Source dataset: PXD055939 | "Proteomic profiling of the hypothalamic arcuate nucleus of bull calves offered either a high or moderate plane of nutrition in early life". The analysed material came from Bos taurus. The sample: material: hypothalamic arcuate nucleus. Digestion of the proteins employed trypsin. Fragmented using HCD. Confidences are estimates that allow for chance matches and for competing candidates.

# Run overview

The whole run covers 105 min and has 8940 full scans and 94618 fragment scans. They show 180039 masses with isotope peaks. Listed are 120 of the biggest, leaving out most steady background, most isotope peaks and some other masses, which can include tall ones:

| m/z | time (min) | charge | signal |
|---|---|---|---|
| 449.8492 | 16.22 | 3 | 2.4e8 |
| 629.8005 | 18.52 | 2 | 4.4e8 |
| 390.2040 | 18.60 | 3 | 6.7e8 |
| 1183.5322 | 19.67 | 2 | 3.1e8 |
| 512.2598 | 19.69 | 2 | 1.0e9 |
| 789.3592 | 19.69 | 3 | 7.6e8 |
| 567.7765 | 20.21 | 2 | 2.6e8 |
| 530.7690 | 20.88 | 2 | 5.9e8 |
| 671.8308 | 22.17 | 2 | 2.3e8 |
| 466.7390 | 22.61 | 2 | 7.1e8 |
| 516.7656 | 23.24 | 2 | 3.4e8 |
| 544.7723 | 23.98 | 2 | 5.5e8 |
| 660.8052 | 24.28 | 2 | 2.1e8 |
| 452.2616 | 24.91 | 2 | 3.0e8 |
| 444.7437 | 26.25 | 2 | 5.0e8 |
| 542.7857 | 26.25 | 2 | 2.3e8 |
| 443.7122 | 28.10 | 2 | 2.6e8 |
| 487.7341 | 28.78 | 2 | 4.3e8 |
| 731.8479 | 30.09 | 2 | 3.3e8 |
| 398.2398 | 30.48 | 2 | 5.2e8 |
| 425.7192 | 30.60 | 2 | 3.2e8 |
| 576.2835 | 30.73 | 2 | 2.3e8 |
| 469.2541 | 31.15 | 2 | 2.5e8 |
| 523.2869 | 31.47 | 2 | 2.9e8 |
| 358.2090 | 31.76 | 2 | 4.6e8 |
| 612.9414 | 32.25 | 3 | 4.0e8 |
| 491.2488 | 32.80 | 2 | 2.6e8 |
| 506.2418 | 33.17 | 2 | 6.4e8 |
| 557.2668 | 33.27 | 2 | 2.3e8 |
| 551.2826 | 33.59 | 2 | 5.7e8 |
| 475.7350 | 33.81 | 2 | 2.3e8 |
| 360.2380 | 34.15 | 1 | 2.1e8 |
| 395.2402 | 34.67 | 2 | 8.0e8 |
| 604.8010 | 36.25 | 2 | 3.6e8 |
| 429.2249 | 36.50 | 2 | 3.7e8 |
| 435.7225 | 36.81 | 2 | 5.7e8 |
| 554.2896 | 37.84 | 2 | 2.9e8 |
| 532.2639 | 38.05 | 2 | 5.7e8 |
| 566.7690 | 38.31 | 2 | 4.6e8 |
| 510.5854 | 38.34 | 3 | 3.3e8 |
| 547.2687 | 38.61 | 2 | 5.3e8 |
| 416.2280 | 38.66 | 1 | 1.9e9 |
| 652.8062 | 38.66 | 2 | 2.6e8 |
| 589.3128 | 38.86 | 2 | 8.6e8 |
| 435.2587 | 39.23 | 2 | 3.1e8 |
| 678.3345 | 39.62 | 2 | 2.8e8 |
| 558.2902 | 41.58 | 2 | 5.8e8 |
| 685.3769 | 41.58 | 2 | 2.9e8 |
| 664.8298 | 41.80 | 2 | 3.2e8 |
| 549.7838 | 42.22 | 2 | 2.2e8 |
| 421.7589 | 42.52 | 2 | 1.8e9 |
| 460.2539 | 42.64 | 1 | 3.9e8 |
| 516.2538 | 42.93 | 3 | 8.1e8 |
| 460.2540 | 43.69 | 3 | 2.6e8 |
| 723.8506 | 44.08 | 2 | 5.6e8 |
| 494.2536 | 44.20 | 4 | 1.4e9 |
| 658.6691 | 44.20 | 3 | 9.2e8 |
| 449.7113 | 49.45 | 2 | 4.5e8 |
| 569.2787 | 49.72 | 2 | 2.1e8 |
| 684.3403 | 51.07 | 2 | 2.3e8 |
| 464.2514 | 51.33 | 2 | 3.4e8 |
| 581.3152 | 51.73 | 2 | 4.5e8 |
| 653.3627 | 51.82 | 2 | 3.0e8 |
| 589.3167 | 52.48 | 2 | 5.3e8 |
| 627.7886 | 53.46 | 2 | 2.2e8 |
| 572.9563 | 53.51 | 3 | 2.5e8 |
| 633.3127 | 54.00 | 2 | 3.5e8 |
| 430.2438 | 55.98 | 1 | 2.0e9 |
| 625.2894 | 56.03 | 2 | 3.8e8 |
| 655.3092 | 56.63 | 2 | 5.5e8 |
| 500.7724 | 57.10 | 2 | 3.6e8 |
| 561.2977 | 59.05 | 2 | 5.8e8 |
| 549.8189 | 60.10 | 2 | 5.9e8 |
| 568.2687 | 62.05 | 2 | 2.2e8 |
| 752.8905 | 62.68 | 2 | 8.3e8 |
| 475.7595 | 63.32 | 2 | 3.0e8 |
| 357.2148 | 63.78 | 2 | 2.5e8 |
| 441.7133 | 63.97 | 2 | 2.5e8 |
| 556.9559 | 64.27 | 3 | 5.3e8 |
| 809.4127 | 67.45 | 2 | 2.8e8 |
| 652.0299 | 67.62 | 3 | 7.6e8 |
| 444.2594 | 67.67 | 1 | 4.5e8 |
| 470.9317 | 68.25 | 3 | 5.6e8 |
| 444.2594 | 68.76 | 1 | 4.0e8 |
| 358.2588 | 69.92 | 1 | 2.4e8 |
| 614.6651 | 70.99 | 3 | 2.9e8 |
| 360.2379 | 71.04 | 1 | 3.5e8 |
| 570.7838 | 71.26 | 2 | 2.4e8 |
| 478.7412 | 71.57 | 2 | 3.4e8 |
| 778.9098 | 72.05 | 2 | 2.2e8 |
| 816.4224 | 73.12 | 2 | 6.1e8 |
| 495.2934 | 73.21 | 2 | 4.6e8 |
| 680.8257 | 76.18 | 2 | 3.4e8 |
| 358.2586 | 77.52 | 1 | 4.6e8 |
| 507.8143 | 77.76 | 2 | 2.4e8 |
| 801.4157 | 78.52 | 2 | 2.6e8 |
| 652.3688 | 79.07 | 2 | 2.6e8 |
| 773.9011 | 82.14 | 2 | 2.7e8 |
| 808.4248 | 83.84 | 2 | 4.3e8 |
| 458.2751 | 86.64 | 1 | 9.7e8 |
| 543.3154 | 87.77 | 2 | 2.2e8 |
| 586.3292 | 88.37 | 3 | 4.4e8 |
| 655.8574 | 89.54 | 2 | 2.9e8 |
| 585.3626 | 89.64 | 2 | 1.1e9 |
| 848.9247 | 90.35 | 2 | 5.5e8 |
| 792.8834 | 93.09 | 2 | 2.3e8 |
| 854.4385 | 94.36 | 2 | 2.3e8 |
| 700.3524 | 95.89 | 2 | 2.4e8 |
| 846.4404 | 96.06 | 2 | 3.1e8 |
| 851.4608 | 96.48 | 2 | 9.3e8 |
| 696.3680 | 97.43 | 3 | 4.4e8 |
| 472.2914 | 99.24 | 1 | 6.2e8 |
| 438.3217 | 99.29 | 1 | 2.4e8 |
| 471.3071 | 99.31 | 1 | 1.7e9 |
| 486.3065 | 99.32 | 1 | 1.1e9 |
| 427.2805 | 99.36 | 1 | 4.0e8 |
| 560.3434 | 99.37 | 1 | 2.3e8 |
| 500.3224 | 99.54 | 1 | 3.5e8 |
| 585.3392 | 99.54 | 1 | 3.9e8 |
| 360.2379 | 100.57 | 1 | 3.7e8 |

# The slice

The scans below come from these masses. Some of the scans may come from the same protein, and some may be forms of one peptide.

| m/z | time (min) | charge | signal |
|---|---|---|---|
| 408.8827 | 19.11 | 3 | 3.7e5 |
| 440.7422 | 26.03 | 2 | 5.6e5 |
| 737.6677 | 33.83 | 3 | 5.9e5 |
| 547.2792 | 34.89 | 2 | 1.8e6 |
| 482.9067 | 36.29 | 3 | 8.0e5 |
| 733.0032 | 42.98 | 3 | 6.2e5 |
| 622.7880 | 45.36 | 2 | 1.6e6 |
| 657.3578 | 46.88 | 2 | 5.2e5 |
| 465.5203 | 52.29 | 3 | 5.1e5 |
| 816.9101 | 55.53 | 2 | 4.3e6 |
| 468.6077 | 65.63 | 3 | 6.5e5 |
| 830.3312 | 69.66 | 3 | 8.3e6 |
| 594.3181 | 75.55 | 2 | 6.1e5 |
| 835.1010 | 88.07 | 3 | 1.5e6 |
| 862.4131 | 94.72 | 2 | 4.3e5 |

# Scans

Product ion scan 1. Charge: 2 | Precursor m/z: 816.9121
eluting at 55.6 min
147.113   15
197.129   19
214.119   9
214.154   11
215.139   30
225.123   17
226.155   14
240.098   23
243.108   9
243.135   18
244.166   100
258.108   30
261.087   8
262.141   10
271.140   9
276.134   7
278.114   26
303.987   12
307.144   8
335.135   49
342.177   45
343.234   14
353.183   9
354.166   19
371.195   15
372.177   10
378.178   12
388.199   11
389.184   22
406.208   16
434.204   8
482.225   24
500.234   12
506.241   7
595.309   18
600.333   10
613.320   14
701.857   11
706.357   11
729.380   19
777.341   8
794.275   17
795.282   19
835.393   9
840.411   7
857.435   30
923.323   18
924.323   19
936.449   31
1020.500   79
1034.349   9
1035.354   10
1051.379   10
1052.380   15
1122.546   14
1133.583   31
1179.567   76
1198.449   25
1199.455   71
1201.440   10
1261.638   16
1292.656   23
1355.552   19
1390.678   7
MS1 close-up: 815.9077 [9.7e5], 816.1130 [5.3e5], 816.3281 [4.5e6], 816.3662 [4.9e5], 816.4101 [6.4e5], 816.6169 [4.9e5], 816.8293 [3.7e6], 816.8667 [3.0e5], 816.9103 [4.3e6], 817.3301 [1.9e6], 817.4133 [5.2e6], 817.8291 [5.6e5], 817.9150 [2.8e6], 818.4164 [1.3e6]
Identified fragments: 147.113 = y1; 244.166 = y2; 343.234 = y3; 600.333 = y5; 729.380 = y6; 857.435 = y7; 1020.500 = y8; 1133.583 = y9; 1261.638 = y10; 1390.678 = y11; 243.135 = b2; 372.177 = b3; 500.234 = b4; 613.320 = b5; 226.155 = y2-H2O; 840.411 = y7-NH3; 225.123 = b2-H2O; 354.166 = b3-H2O; 482.225 = b4-H2O; 595.309 = b5-H2O; 215.139 = a2; 353.183 = int(LEQ-H2O); 371.195 = int(LEQ)
Best candidate: ELEQLYQEQEVPK
Confidence: 0.99
Protein: Pyridoxine-5'-phosphate oxidase (PNPO, Q5E9K3)

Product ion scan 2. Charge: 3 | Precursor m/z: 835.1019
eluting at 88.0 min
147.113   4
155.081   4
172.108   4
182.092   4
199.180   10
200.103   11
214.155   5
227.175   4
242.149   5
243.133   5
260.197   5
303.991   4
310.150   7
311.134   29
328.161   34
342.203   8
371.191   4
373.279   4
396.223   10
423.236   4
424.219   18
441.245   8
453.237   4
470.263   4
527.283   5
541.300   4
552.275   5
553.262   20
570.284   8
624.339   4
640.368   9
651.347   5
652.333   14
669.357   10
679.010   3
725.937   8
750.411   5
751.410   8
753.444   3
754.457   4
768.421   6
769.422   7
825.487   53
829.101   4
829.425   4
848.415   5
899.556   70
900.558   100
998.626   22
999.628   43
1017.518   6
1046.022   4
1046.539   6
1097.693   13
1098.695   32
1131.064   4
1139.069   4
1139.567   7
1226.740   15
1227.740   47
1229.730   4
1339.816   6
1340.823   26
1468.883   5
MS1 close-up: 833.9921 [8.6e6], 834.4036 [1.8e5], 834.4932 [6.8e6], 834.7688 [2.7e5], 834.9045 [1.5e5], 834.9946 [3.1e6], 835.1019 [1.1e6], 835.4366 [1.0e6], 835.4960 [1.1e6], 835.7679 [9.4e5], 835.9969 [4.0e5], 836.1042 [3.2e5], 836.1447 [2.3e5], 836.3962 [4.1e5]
Identified fragments: 147.113 = y1; 424.219 = y3; 624.339 = y5; 848.415 = y15++; 1017.518 = y18++; 1046.022 = y19++; 1139.069 = y21++; 227.175 = b2; 342.203 = b3; 470.263 = b5; 199.180 = a2; 829.101 = prec-H2O+++; 829.425 = prec-NH3+++; 1139.567 = y21++ M+1
Best candidate: IIDAGPQLSGSLDYNVVHSLYNK
Confidence: 0.90
Protein: Family with sequence similarity 91 member A1 (FAM91A1, A0AAA9TVP9)
Likely also present: QAQIEVVPSASALIIK, charge 2, m/z 833.99; its peaks: 200.103 = b2; 260.197 = y2; 328.161 = b3; 373.279 = y3; 441.245 = b4; 570.284 = b5; 669.357 = b6; 768.421 = b7; 899.556 = y9; 998.626 = y10; 1097.693 = y11; 1226.740 = y12; 1339.816 = y13

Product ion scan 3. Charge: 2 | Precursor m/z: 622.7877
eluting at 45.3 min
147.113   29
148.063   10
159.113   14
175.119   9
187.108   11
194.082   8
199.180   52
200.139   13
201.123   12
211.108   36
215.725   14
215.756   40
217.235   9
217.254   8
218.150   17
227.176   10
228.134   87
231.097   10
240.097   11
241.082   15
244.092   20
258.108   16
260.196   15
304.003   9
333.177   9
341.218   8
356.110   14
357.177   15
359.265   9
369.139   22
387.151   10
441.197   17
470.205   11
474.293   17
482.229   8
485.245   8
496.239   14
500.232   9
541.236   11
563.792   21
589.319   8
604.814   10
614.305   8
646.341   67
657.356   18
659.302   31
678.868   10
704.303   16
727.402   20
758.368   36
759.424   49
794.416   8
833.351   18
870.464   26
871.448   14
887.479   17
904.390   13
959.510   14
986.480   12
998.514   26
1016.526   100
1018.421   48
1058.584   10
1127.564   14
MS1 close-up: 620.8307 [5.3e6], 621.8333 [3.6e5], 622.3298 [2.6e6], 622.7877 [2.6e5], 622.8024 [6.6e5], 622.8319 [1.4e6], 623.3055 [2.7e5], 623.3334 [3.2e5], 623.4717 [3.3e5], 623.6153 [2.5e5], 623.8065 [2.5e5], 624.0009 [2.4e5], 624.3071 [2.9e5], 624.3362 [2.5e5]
Identified fragments: 147.113 = y1; 218.150 = y2; 333.177 = y3; 496.239 = y4; 659.302 = y5; 758.368 = y6; 871.448 = y7; 986.480 = y8; 200.139 = y2-H2O; 201.123 = y2-NH3; 241.082 = b2-H2O; 356.110 = b3-H2O; 231.097 = a2
Best candidate: EEDIVYYDAK
Confidence: 0.99
Protein: Calcium voltage-gated channel auxiliary subunit alpha2delta 2 (CACNA2D2, F1MX37)
Likely also present: LINAEYAC[Carbamidomethyl]YK, charge 2, m/z 622.80; its peaks: 227.176 = b2; 341.218 = b3; 470.205 = y3; 704.303 = y5; 833.351 = y6; 904.390 = y7; 1018.421 = y8

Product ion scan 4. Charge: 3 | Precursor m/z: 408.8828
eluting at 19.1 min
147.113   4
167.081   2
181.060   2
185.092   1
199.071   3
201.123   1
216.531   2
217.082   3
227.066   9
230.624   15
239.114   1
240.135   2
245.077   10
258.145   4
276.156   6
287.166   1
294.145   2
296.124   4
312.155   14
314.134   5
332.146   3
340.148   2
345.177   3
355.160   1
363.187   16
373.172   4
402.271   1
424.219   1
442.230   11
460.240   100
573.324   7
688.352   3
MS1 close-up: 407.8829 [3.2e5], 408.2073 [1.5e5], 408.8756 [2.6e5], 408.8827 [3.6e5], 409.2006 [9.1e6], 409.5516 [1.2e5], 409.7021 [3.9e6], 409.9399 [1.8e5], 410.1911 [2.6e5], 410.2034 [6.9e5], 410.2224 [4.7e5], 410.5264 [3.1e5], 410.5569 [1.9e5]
Identified fragments: 147.113 = y1; 276.156 = y2; 363.187 = y3; 460.240 = y4; 230.624 = y4++; 312.155 = y5++; 258.145 = y2-H2O; 345.177 = y3-H2O; 442.230 = y4-H2O; 167.081 = int(PS-H2O); 185.092 = int(PS); 199.071 = int(SE-H2O); 217.082 = int(SE); 296.124 = int(PSE-H2O); 314.134 = int(PSE)
Best candidate: LWLTSYPSEK picked at isotope +1
Confidence: 0.90

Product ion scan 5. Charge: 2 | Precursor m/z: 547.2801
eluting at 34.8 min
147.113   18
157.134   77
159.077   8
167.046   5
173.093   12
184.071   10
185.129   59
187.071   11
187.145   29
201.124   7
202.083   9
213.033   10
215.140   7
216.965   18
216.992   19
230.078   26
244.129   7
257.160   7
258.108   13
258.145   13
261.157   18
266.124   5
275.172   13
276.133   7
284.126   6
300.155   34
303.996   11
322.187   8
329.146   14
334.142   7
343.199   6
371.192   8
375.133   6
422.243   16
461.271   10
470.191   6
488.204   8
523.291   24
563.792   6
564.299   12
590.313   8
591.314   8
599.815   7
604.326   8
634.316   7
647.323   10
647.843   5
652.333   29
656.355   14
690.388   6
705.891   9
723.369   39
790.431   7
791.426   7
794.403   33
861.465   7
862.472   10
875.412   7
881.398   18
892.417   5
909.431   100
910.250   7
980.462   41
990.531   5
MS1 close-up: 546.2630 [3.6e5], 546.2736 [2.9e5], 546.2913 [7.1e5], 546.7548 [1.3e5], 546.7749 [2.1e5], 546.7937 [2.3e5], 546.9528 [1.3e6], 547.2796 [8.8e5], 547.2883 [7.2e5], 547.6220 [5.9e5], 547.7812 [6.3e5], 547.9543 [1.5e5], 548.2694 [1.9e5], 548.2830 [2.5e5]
Identified fragments: 147.113 = y1; 275.172 = y2; 422.243 = y3; 523.291 = y4; 652.333 = y5; 723.369 = y6; 794.403 = y7; 909.431 = y8; 980.462 = y9; 185.129 = b2; 300.155 = b3; 371.192 = b4; 257.160 = y2-H2O; 258.145 = y2-NH3; 634.316 = y5-H2O; 157.134 = a2; 343.199 = a4; 159.077 = int(AD-CO); 187.071 = int(AD); 258.108 = int(ADA); 276.133 = int(FQ); 329.146 = int(ADAA)
Best candidate: LADAAETFQK
Confidence: 0.99
Protein: Calcium voltage-gated channel auxiliary subunit alpha2delta 2 (CACNA2D2, F1MX37)

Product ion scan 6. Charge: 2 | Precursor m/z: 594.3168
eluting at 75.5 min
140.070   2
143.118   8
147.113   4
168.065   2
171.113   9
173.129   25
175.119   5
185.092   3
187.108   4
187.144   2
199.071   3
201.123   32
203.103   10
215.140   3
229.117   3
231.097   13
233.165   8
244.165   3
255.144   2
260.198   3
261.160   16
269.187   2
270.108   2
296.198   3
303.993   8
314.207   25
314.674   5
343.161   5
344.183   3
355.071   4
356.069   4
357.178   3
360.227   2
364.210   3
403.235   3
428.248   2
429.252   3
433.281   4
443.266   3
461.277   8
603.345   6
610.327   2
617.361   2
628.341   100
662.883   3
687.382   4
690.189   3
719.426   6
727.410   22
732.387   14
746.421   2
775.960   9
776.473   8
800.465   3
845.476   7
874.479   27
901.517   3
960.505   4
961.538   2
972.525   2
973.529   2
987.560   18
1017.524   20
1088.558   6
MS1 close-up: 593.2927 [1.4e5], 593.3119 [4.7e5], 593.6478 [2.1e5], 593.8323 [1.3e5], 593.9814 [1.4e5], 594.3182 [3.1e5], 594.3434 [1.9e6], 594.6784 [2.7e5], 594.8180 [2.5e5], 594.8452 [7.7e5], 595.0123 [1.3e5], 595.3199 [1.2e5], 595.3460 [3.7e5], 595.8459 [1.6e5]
Identified fragments: 175.119 = y1; 403.235 = y3; 603.345 = y5; 732.387 = y6; 845.476 = y7; 960.505 = y8; 1017.524 = y9; 1088.558 = y10; 171.113 = b2; 343.161 = b4; 143.118 = a2
Best candidate: VAGDIESLLDR
Confidence: 0.99
Protein: Calcium voltage-gated channel auxiliary subunit alpha2delta 2 (CACNA2D2, F1MX37)
Likely also present: SILFVPTSAPR, charge 2, m/z 594.34; its peaks: 201.123 = b2; 314.207 = b3; 461.277 = b4; 628.341 = y6; 727.410 = y7; 874.479 = y8; 987.560 = y9

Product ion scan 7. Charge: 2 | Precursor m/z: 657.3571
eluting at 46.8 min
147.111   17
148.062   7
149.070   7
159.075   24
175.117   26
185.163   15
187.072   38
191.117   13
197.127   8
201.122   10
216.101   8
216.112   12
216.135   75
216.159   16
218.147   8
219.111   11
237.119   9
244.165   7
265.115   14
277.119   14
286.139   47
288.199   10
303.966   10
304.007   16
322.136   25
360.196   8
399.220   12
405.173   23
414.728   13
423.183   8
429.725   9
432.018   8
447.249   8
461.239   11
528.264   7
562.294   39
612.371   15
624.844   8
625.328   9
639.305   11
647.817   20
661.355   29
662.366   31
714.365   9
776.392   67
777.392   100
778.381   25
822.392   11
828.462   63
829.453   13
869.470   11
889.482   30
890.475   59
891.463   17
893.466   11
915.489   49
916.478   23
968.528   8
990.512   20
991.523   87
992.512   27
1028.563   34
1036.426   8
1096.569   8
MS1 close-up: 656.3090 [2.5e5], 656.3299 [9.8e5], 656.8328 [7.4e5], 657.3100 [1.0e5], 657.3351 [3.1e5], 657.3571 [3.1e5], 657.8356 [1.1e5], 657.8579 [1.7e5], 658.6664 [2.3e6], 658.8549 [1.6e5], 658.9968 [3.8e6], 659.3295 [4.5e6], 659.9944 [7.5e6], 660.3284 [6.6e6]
Identified fragments: 147.111 = y1; 447.249 = y4; 828.462 = y8; 414.728 = y8++; 915.489 = y9; 1028.563 = y10; 187.072 = b2; 286.139 = b3; 399.220 = b4; 216.135 = y2-H2O; 714.365 = y7-NH3; 159.075 = a2
Best candidate: DAVLSPVNANVSK
Confidence: 0.99
Protein: Multiple PDZ domain protein (MPDZ, A0A3Q1LKW6)

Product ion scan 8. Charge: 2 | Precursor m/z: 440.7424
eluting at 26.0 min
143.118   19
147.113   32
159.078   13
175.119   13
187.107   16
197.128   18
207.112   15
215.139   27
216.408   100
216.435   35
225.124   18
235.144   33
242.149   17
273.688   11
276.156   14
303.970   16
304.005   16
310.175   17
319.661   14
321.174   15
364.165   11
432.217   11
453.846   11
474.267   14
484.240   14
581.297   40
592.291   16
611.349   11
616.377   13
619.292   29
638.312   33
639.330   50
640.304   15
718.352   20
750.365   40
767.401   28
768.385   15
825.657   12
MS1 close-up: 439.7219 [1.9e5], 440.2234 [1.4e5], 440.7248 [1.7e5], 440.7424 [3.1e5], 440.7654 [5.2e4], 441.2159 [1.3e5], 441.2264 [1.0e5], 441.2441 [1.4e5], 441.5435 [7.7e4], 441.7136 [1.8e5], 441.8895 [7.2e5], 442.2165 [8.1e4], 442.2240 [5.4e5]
Identified fragments: 147.113 = y1; 310.175 = y2; 639.330 = y5; 767.401 = y6; 242.149 = b2; 750.365 = y6-NH3; 225.124 = b2-NH3
Best candidate: IQETVYK
Confidence: 0.60
Protein: Nucleoporin 210 (NUP210, F1MPW7), if the peptide is right

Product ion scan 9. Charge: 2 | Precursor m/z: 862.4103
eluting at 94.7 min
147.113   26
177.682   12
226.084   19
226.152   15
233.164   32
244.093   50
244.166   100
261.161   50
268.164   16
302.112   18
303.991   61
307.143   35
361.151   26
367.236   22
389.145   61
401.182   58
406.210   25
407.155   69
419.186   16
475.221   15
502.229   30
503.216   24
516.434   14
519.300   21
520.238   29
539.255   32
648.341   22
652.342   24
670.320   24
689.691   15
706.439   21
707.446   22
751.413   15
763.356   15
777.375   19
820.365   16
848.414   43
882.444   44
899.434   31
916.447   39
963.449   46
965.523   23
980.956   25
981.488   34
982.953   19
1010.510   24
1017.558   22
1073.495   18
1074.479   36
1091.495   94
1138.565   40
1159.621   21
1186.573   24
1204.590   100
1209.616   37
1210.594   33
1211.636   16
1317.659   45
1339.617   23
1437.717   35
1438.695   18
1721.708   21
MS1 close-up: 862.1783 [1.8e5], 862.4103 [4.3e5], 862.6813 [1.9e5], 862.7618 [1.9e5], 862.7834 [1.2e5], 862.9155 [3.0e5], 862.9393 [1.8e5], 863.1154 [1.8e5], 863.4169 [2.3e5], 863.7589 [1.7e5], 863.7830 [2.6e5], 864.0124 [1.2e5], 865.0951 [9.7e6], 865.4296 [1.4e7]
Identified fragments: 147.113 = y1; 307.143 = y2; 406.210 = y3; 519.300 = y4; 648.341 = y5; 777.375 = y6; 848.414 = y7; 963.449 = y8; 1091.495 = y9; 1204.590 = y10; 1317.659 = y11; 244.093 = b2; 407.155 = b3; 520.238 = b4; 1073.495 = y9-H2O; 1074.479 = y9-NH3; 1186.573 = y10-H2O; 226.084 = b2-H2O; 389.145 = b3-H2O; 502.229 = b4-H2O; 503.216 = b4-NH3
Best candidate: ENYLIQDAEEIVC[Carbamidomethyl]K
Confidence: 0.99
Protein: Complement factor H (CFH, Q28085)
Likely also present: VWDLAQQMVLNSYR, charge 2, m/z 861.94; its peaks: 401.182 = b3; 539.255 = y4; 652.342 = y5; 751.413 = y6; 882.444 = y7; 1010.510 = y8; 1138.565 = y9; 1437.717 = y12

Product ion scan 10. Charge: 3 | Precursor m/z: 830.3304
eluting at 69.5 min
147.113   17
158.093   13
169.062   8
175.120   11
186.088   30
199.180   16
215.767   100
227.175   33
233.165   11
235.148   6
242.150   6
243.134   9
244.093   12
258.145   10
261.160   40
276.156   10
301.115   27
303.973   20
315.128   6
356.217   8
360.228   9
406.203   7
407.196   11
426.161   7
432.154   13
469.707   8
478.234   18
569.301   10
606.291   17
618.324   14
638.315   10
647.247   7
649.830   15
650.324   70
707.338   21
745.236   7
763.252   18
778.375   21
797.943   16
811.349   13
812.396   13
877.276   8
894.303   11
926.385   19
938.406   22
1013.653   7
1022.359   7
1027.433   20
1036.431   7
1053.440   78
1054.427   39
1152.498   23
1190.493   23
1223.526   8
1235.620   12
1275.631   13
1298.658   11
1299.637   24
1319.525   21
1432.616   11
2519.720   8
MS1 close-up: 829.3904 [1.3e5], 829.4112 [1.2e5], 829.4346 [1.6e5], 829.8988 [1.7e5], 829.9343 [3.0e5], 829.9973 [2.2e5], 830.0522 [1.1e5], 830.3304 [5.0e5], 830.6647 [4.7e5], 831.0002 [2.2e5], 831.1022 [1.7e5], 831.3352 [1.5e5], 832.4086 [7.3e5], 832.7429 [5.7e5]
Identified fragments: nothing assigned
Best candidate: unassigned
A peptide near this m/z would explain some peaks: NADMSEDMQQDAVDC[Carbamidomethyl]ATQAMEK, charge 3, m/z 829.99; its peaks: 147.113 = y1; 186.088 = b2; 276.156 = y2; 301.115 = b3; 407.196 = y3; 432.154 = b4; 478.234 = y4; 606.291 = y5; 707.338 = y6; 763.252 = b7; 778.375 = y7; 894.303 = b8; 938.406 = y8; 1022.359 = b9; 1053.440 = y9; 1152.498 = y10

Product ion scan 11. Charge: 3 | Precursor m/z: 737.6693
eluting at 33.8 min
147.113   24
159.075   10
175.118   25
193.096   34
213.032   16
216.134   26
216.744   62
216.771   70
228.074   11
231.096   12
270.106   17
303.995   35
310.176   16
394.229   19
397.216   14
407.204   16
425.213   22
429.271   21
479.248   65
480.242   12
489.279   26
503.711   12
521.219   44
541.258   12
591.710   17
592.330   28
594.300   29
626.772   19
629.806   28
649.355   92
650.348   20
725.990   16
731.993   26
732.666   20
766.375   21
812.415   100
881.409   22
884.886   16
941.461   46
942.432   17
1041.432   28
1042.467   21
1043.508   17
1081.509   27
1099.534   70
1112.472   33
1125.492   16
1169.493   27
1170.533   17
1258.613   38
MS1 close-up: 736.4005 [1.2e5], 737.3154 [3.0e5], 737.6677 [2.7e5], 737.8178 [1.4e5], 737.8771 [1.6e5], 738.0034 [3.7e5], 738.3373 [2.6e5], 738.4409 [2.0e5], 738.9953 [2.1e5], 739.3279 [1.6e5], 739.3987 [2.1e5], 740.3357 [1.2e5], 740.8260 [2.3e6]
Identified fragments: 147.113 = y1; 479.248 = y5; 592.330 = y6; 649.355 = y7; 812.415 = y8; 941.461 = y9; 1099.534 = y11; 425.213 = b4; 1041.432 = b9; 521.219 = b9++; 1112.472 = b10; 1169.493 = b11; 1081.509 = y11-H2O; 541.258 = y11-H2O++; 884.886 = y17-H2O++; 407.204 = b4-H2O; 626.772 = b12-H2O++; 731.993 = prec-NH3+++; 159.075 = int(GT); 231.096 = int(TE)
Best candidate: VSTHPQEM[Oxidation]DAGTEYGLGSSTK
Confidence: 0.99
Protein: non-specific serine/threonine protein kinase (TNIK, A0A3Q1M7Q2)

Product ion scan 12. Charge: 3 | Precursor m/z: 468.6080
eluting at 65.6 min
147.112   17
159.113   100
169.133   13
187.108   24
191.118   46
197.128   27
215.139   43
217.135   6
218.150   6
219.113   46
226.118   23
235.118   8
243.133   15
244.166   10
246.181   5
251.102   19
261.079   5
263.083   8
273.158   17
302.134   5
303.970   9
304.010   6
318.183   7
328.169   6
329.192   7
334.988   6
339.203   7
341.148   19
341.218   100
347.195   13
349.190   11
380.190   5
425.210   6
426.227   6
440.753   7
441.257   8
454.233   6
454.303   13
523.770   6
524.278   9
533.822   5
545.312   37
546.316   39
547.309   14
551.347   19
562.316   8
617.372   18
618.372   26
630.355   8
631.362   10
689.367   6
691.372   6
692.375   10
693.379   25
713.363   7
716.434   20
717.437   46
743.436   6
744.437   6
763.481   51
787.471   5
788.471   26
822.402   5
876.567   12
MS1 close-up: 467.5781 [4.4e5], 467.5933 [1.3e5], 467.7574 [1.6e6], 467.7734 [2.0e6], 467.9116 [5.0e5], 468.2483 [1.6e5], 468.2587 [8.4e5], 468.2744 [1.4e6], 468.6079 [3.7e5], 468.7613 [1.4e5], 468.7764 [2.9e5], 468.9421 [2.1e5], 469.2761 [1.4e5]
Identified fragments: 147.112 = y1; 246.181 = y2; 159.113 = y3++; 763.481 = y7; 876.567 = y8; 551.347 = y10++; 187.108 = b2; 302.134 = b3; 339.203 = int(PQI); 341.148 = int(DPQ); 617.372 = int(PHLVAV); 618.372 = int(PHLVAV) M+1
Best candidate: SVDPQIPHLVAVK picked at isotope +1
Confidence: 0.99
Protein: non-specific serine/threonine protein kinase (TNIK, A0A3Q1M7Q2)

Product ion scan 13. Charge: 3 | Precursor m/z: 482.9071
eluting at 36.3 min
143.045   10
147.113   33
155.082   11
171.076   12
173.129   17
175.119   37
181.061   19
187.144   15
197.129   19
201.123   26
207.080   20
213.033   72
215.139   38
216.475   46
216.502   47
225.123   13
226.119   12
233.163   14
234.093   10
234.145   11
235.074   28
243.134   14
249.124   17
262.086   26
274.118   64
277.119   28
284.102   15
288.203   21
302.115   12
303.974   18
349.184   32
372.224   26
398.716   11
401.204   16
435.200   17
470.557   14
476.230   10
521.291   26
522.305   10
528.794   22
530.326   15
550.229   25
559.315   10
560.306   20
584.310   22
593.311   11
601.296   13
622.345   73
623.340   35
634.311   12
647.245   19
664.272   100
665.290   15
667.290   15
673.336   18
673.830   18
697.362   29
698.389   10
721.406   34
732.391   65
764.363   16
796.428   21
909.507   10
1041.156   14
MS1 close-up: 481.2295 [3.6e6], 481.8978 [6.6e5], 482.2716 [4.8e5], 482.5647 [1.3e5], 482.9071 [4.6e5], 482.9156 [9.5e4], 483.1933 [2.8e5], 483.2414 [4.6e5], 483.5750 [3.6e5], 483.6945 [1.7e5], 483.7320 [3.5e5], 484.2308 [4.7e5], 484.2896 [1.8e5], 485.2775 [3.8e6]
Identified fragments: 147.113 = y1; 372.224 = y3; 560.306 = y5; 697.362 = y6; 349.184 = y6++; 796.428 = y7; 398.716 = y7++; 909.507 = y8; 528.794 = y9++; 593.311 = y10++; 673.336 = y11++; 262.086 = b2; 584.310 = y10-H2O++; 435.200 = b7-H2O++; 234.093 = a2; 550.229 = int(C[Carbamidomethyl]EFI)
Best candidate: TC[Carbamidomethyl]EFIVHSTPQK
Confidence: 0.99
Protein: Vacuolar protein sorting-associated protein 26C (VPS26C, A0AAA9TER0)

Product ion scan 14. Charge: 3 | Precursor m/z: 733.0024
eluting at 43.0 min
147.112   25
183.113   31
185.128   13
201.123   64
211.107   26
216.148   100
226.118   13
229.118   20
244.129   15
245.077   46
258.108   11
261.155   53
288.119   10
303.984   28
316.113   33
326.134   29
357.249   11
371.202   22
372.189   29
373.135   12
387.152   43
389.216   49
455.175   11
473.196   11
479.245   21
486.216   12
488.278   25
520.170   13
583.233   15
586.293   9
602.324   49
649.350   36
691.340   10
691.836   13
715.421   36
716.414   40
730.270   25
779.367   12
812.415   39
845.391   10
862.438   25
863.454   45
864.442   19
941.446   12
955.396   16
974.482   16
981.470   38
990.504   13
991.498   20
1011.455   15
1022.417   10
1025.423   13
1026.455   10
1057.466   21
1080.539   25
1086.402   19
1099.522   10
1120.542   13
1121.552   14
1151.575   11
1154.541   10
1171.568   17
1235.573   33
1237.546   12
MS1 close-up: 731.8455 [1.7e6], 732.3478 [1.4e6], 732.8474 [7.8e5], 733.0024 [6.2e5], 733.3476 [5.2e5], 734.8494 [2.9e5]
Identified fragments: 147.112 = y1; 479.245 = y5; 649.350 = y7; 812.415 = y8; 941.446 = y9; 1099.522 = y11; 779.367 = b7; 1025.423 = b9
Best candidate: VSTHPQEMDAGTEYGLGSSTK picked at isotope +2
Confidence: 0.90
Protein: non-specific serine/threonine protein kinase (TNIK, A0A3Q1M7Q2)

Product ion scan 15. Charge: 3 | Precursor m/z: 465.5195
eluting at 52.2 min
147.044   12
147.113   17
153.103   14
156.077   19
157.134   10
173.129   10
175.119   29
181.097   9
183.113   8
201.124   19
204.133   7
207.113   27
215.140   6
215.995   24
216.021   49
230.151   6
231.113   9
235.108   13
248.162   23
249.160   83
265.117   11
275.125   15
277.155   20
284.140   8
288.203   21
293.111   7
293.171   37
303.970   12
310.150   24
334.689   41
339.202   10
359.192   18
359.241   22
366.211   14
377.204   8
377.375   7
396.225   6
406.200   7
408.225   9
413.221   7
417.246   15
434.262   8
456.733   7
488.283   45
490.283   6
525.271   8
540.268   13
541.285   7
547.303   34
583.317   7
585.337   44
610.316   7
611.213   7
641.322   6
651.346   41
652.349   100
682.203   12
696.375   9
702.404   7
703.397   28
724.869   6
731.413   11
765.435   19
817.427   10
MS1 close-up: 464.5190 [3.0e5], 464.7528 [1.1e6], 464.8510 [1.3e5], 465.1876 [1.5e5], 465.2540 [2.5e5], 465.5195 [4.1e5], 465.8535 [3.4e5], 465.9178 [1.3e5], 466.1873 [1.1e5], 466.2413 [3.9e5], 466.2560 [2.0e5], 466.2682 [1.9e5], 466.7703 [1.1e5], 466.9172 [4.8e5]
Identified fragments: nothing assigned
Best candidate: unidentified

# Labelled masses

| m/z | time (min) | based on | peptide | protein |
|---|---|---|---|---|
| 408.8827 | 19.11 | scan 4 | LWLTSYPSEK picked at isotope +1 | - |
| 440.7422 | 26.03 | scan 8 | IQETVYK (uncertain) | NUP210, if the peptide is right |
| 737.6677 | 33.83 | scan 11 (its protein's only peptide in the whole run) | VSTHPQEM[Oxidation]DAGTEYGLGSSTK | TNIK (rests on one peptide) |
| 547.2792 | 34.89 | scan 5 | LADAAETFQK | CACNA2D2 |
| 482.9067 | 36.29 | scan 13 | TC[Carbamidomethyl]EFIVHSTPQK | VPS26C |
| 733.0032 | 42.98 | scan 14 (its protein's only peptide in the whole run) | VSTHPQEMDAGTEYGLGSSTK picked at isotope +2 | TNIK (rests on one peptide) |
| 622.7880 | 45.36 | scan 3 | EEDIVYYDAK | CACNA2D2 |
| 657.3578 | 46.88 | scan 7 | DAVLSPVNANVSK | MPDZ |
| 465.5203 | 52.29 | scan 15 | not assigned | - |
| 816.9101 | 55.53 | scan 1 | ELEQLYQEQEVPK | PNPO |
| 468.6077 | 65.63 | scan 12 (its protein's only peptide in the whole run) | SVDPQIPHLVAVK picked at isotope +1 | TNIK (rests on one peptide) |
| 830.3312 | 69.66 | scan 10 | not assigned | - |
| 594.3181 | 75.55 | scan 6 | VAGDIESLLDR | CACNA2D2 |
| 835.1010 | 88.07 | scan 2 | IIDAGPQLSGSLDYNVVHSLYNK | FAM91A1 |
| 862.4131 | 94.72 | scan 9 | ENYLIQDAEEIVC[Carbamidomethyl]K | CFH |

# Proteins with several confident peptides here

- Scans 3, 5 and 6: 3 peptides of Calcium voltage-gated channel auxiliary subunit alpha2delta 2 (CACNA2D2, F1MX37). These scans cover residues 122-132, 140-149 and 159-168 of its 1156 residues.
- Scans 11, 12 and 14: 2 peptides of non-specific serine/threonine protein kinase (TNIK, A0A3Q1M7Q2). These scans cover residues 528-540 and 883-903 of its 1293 residues.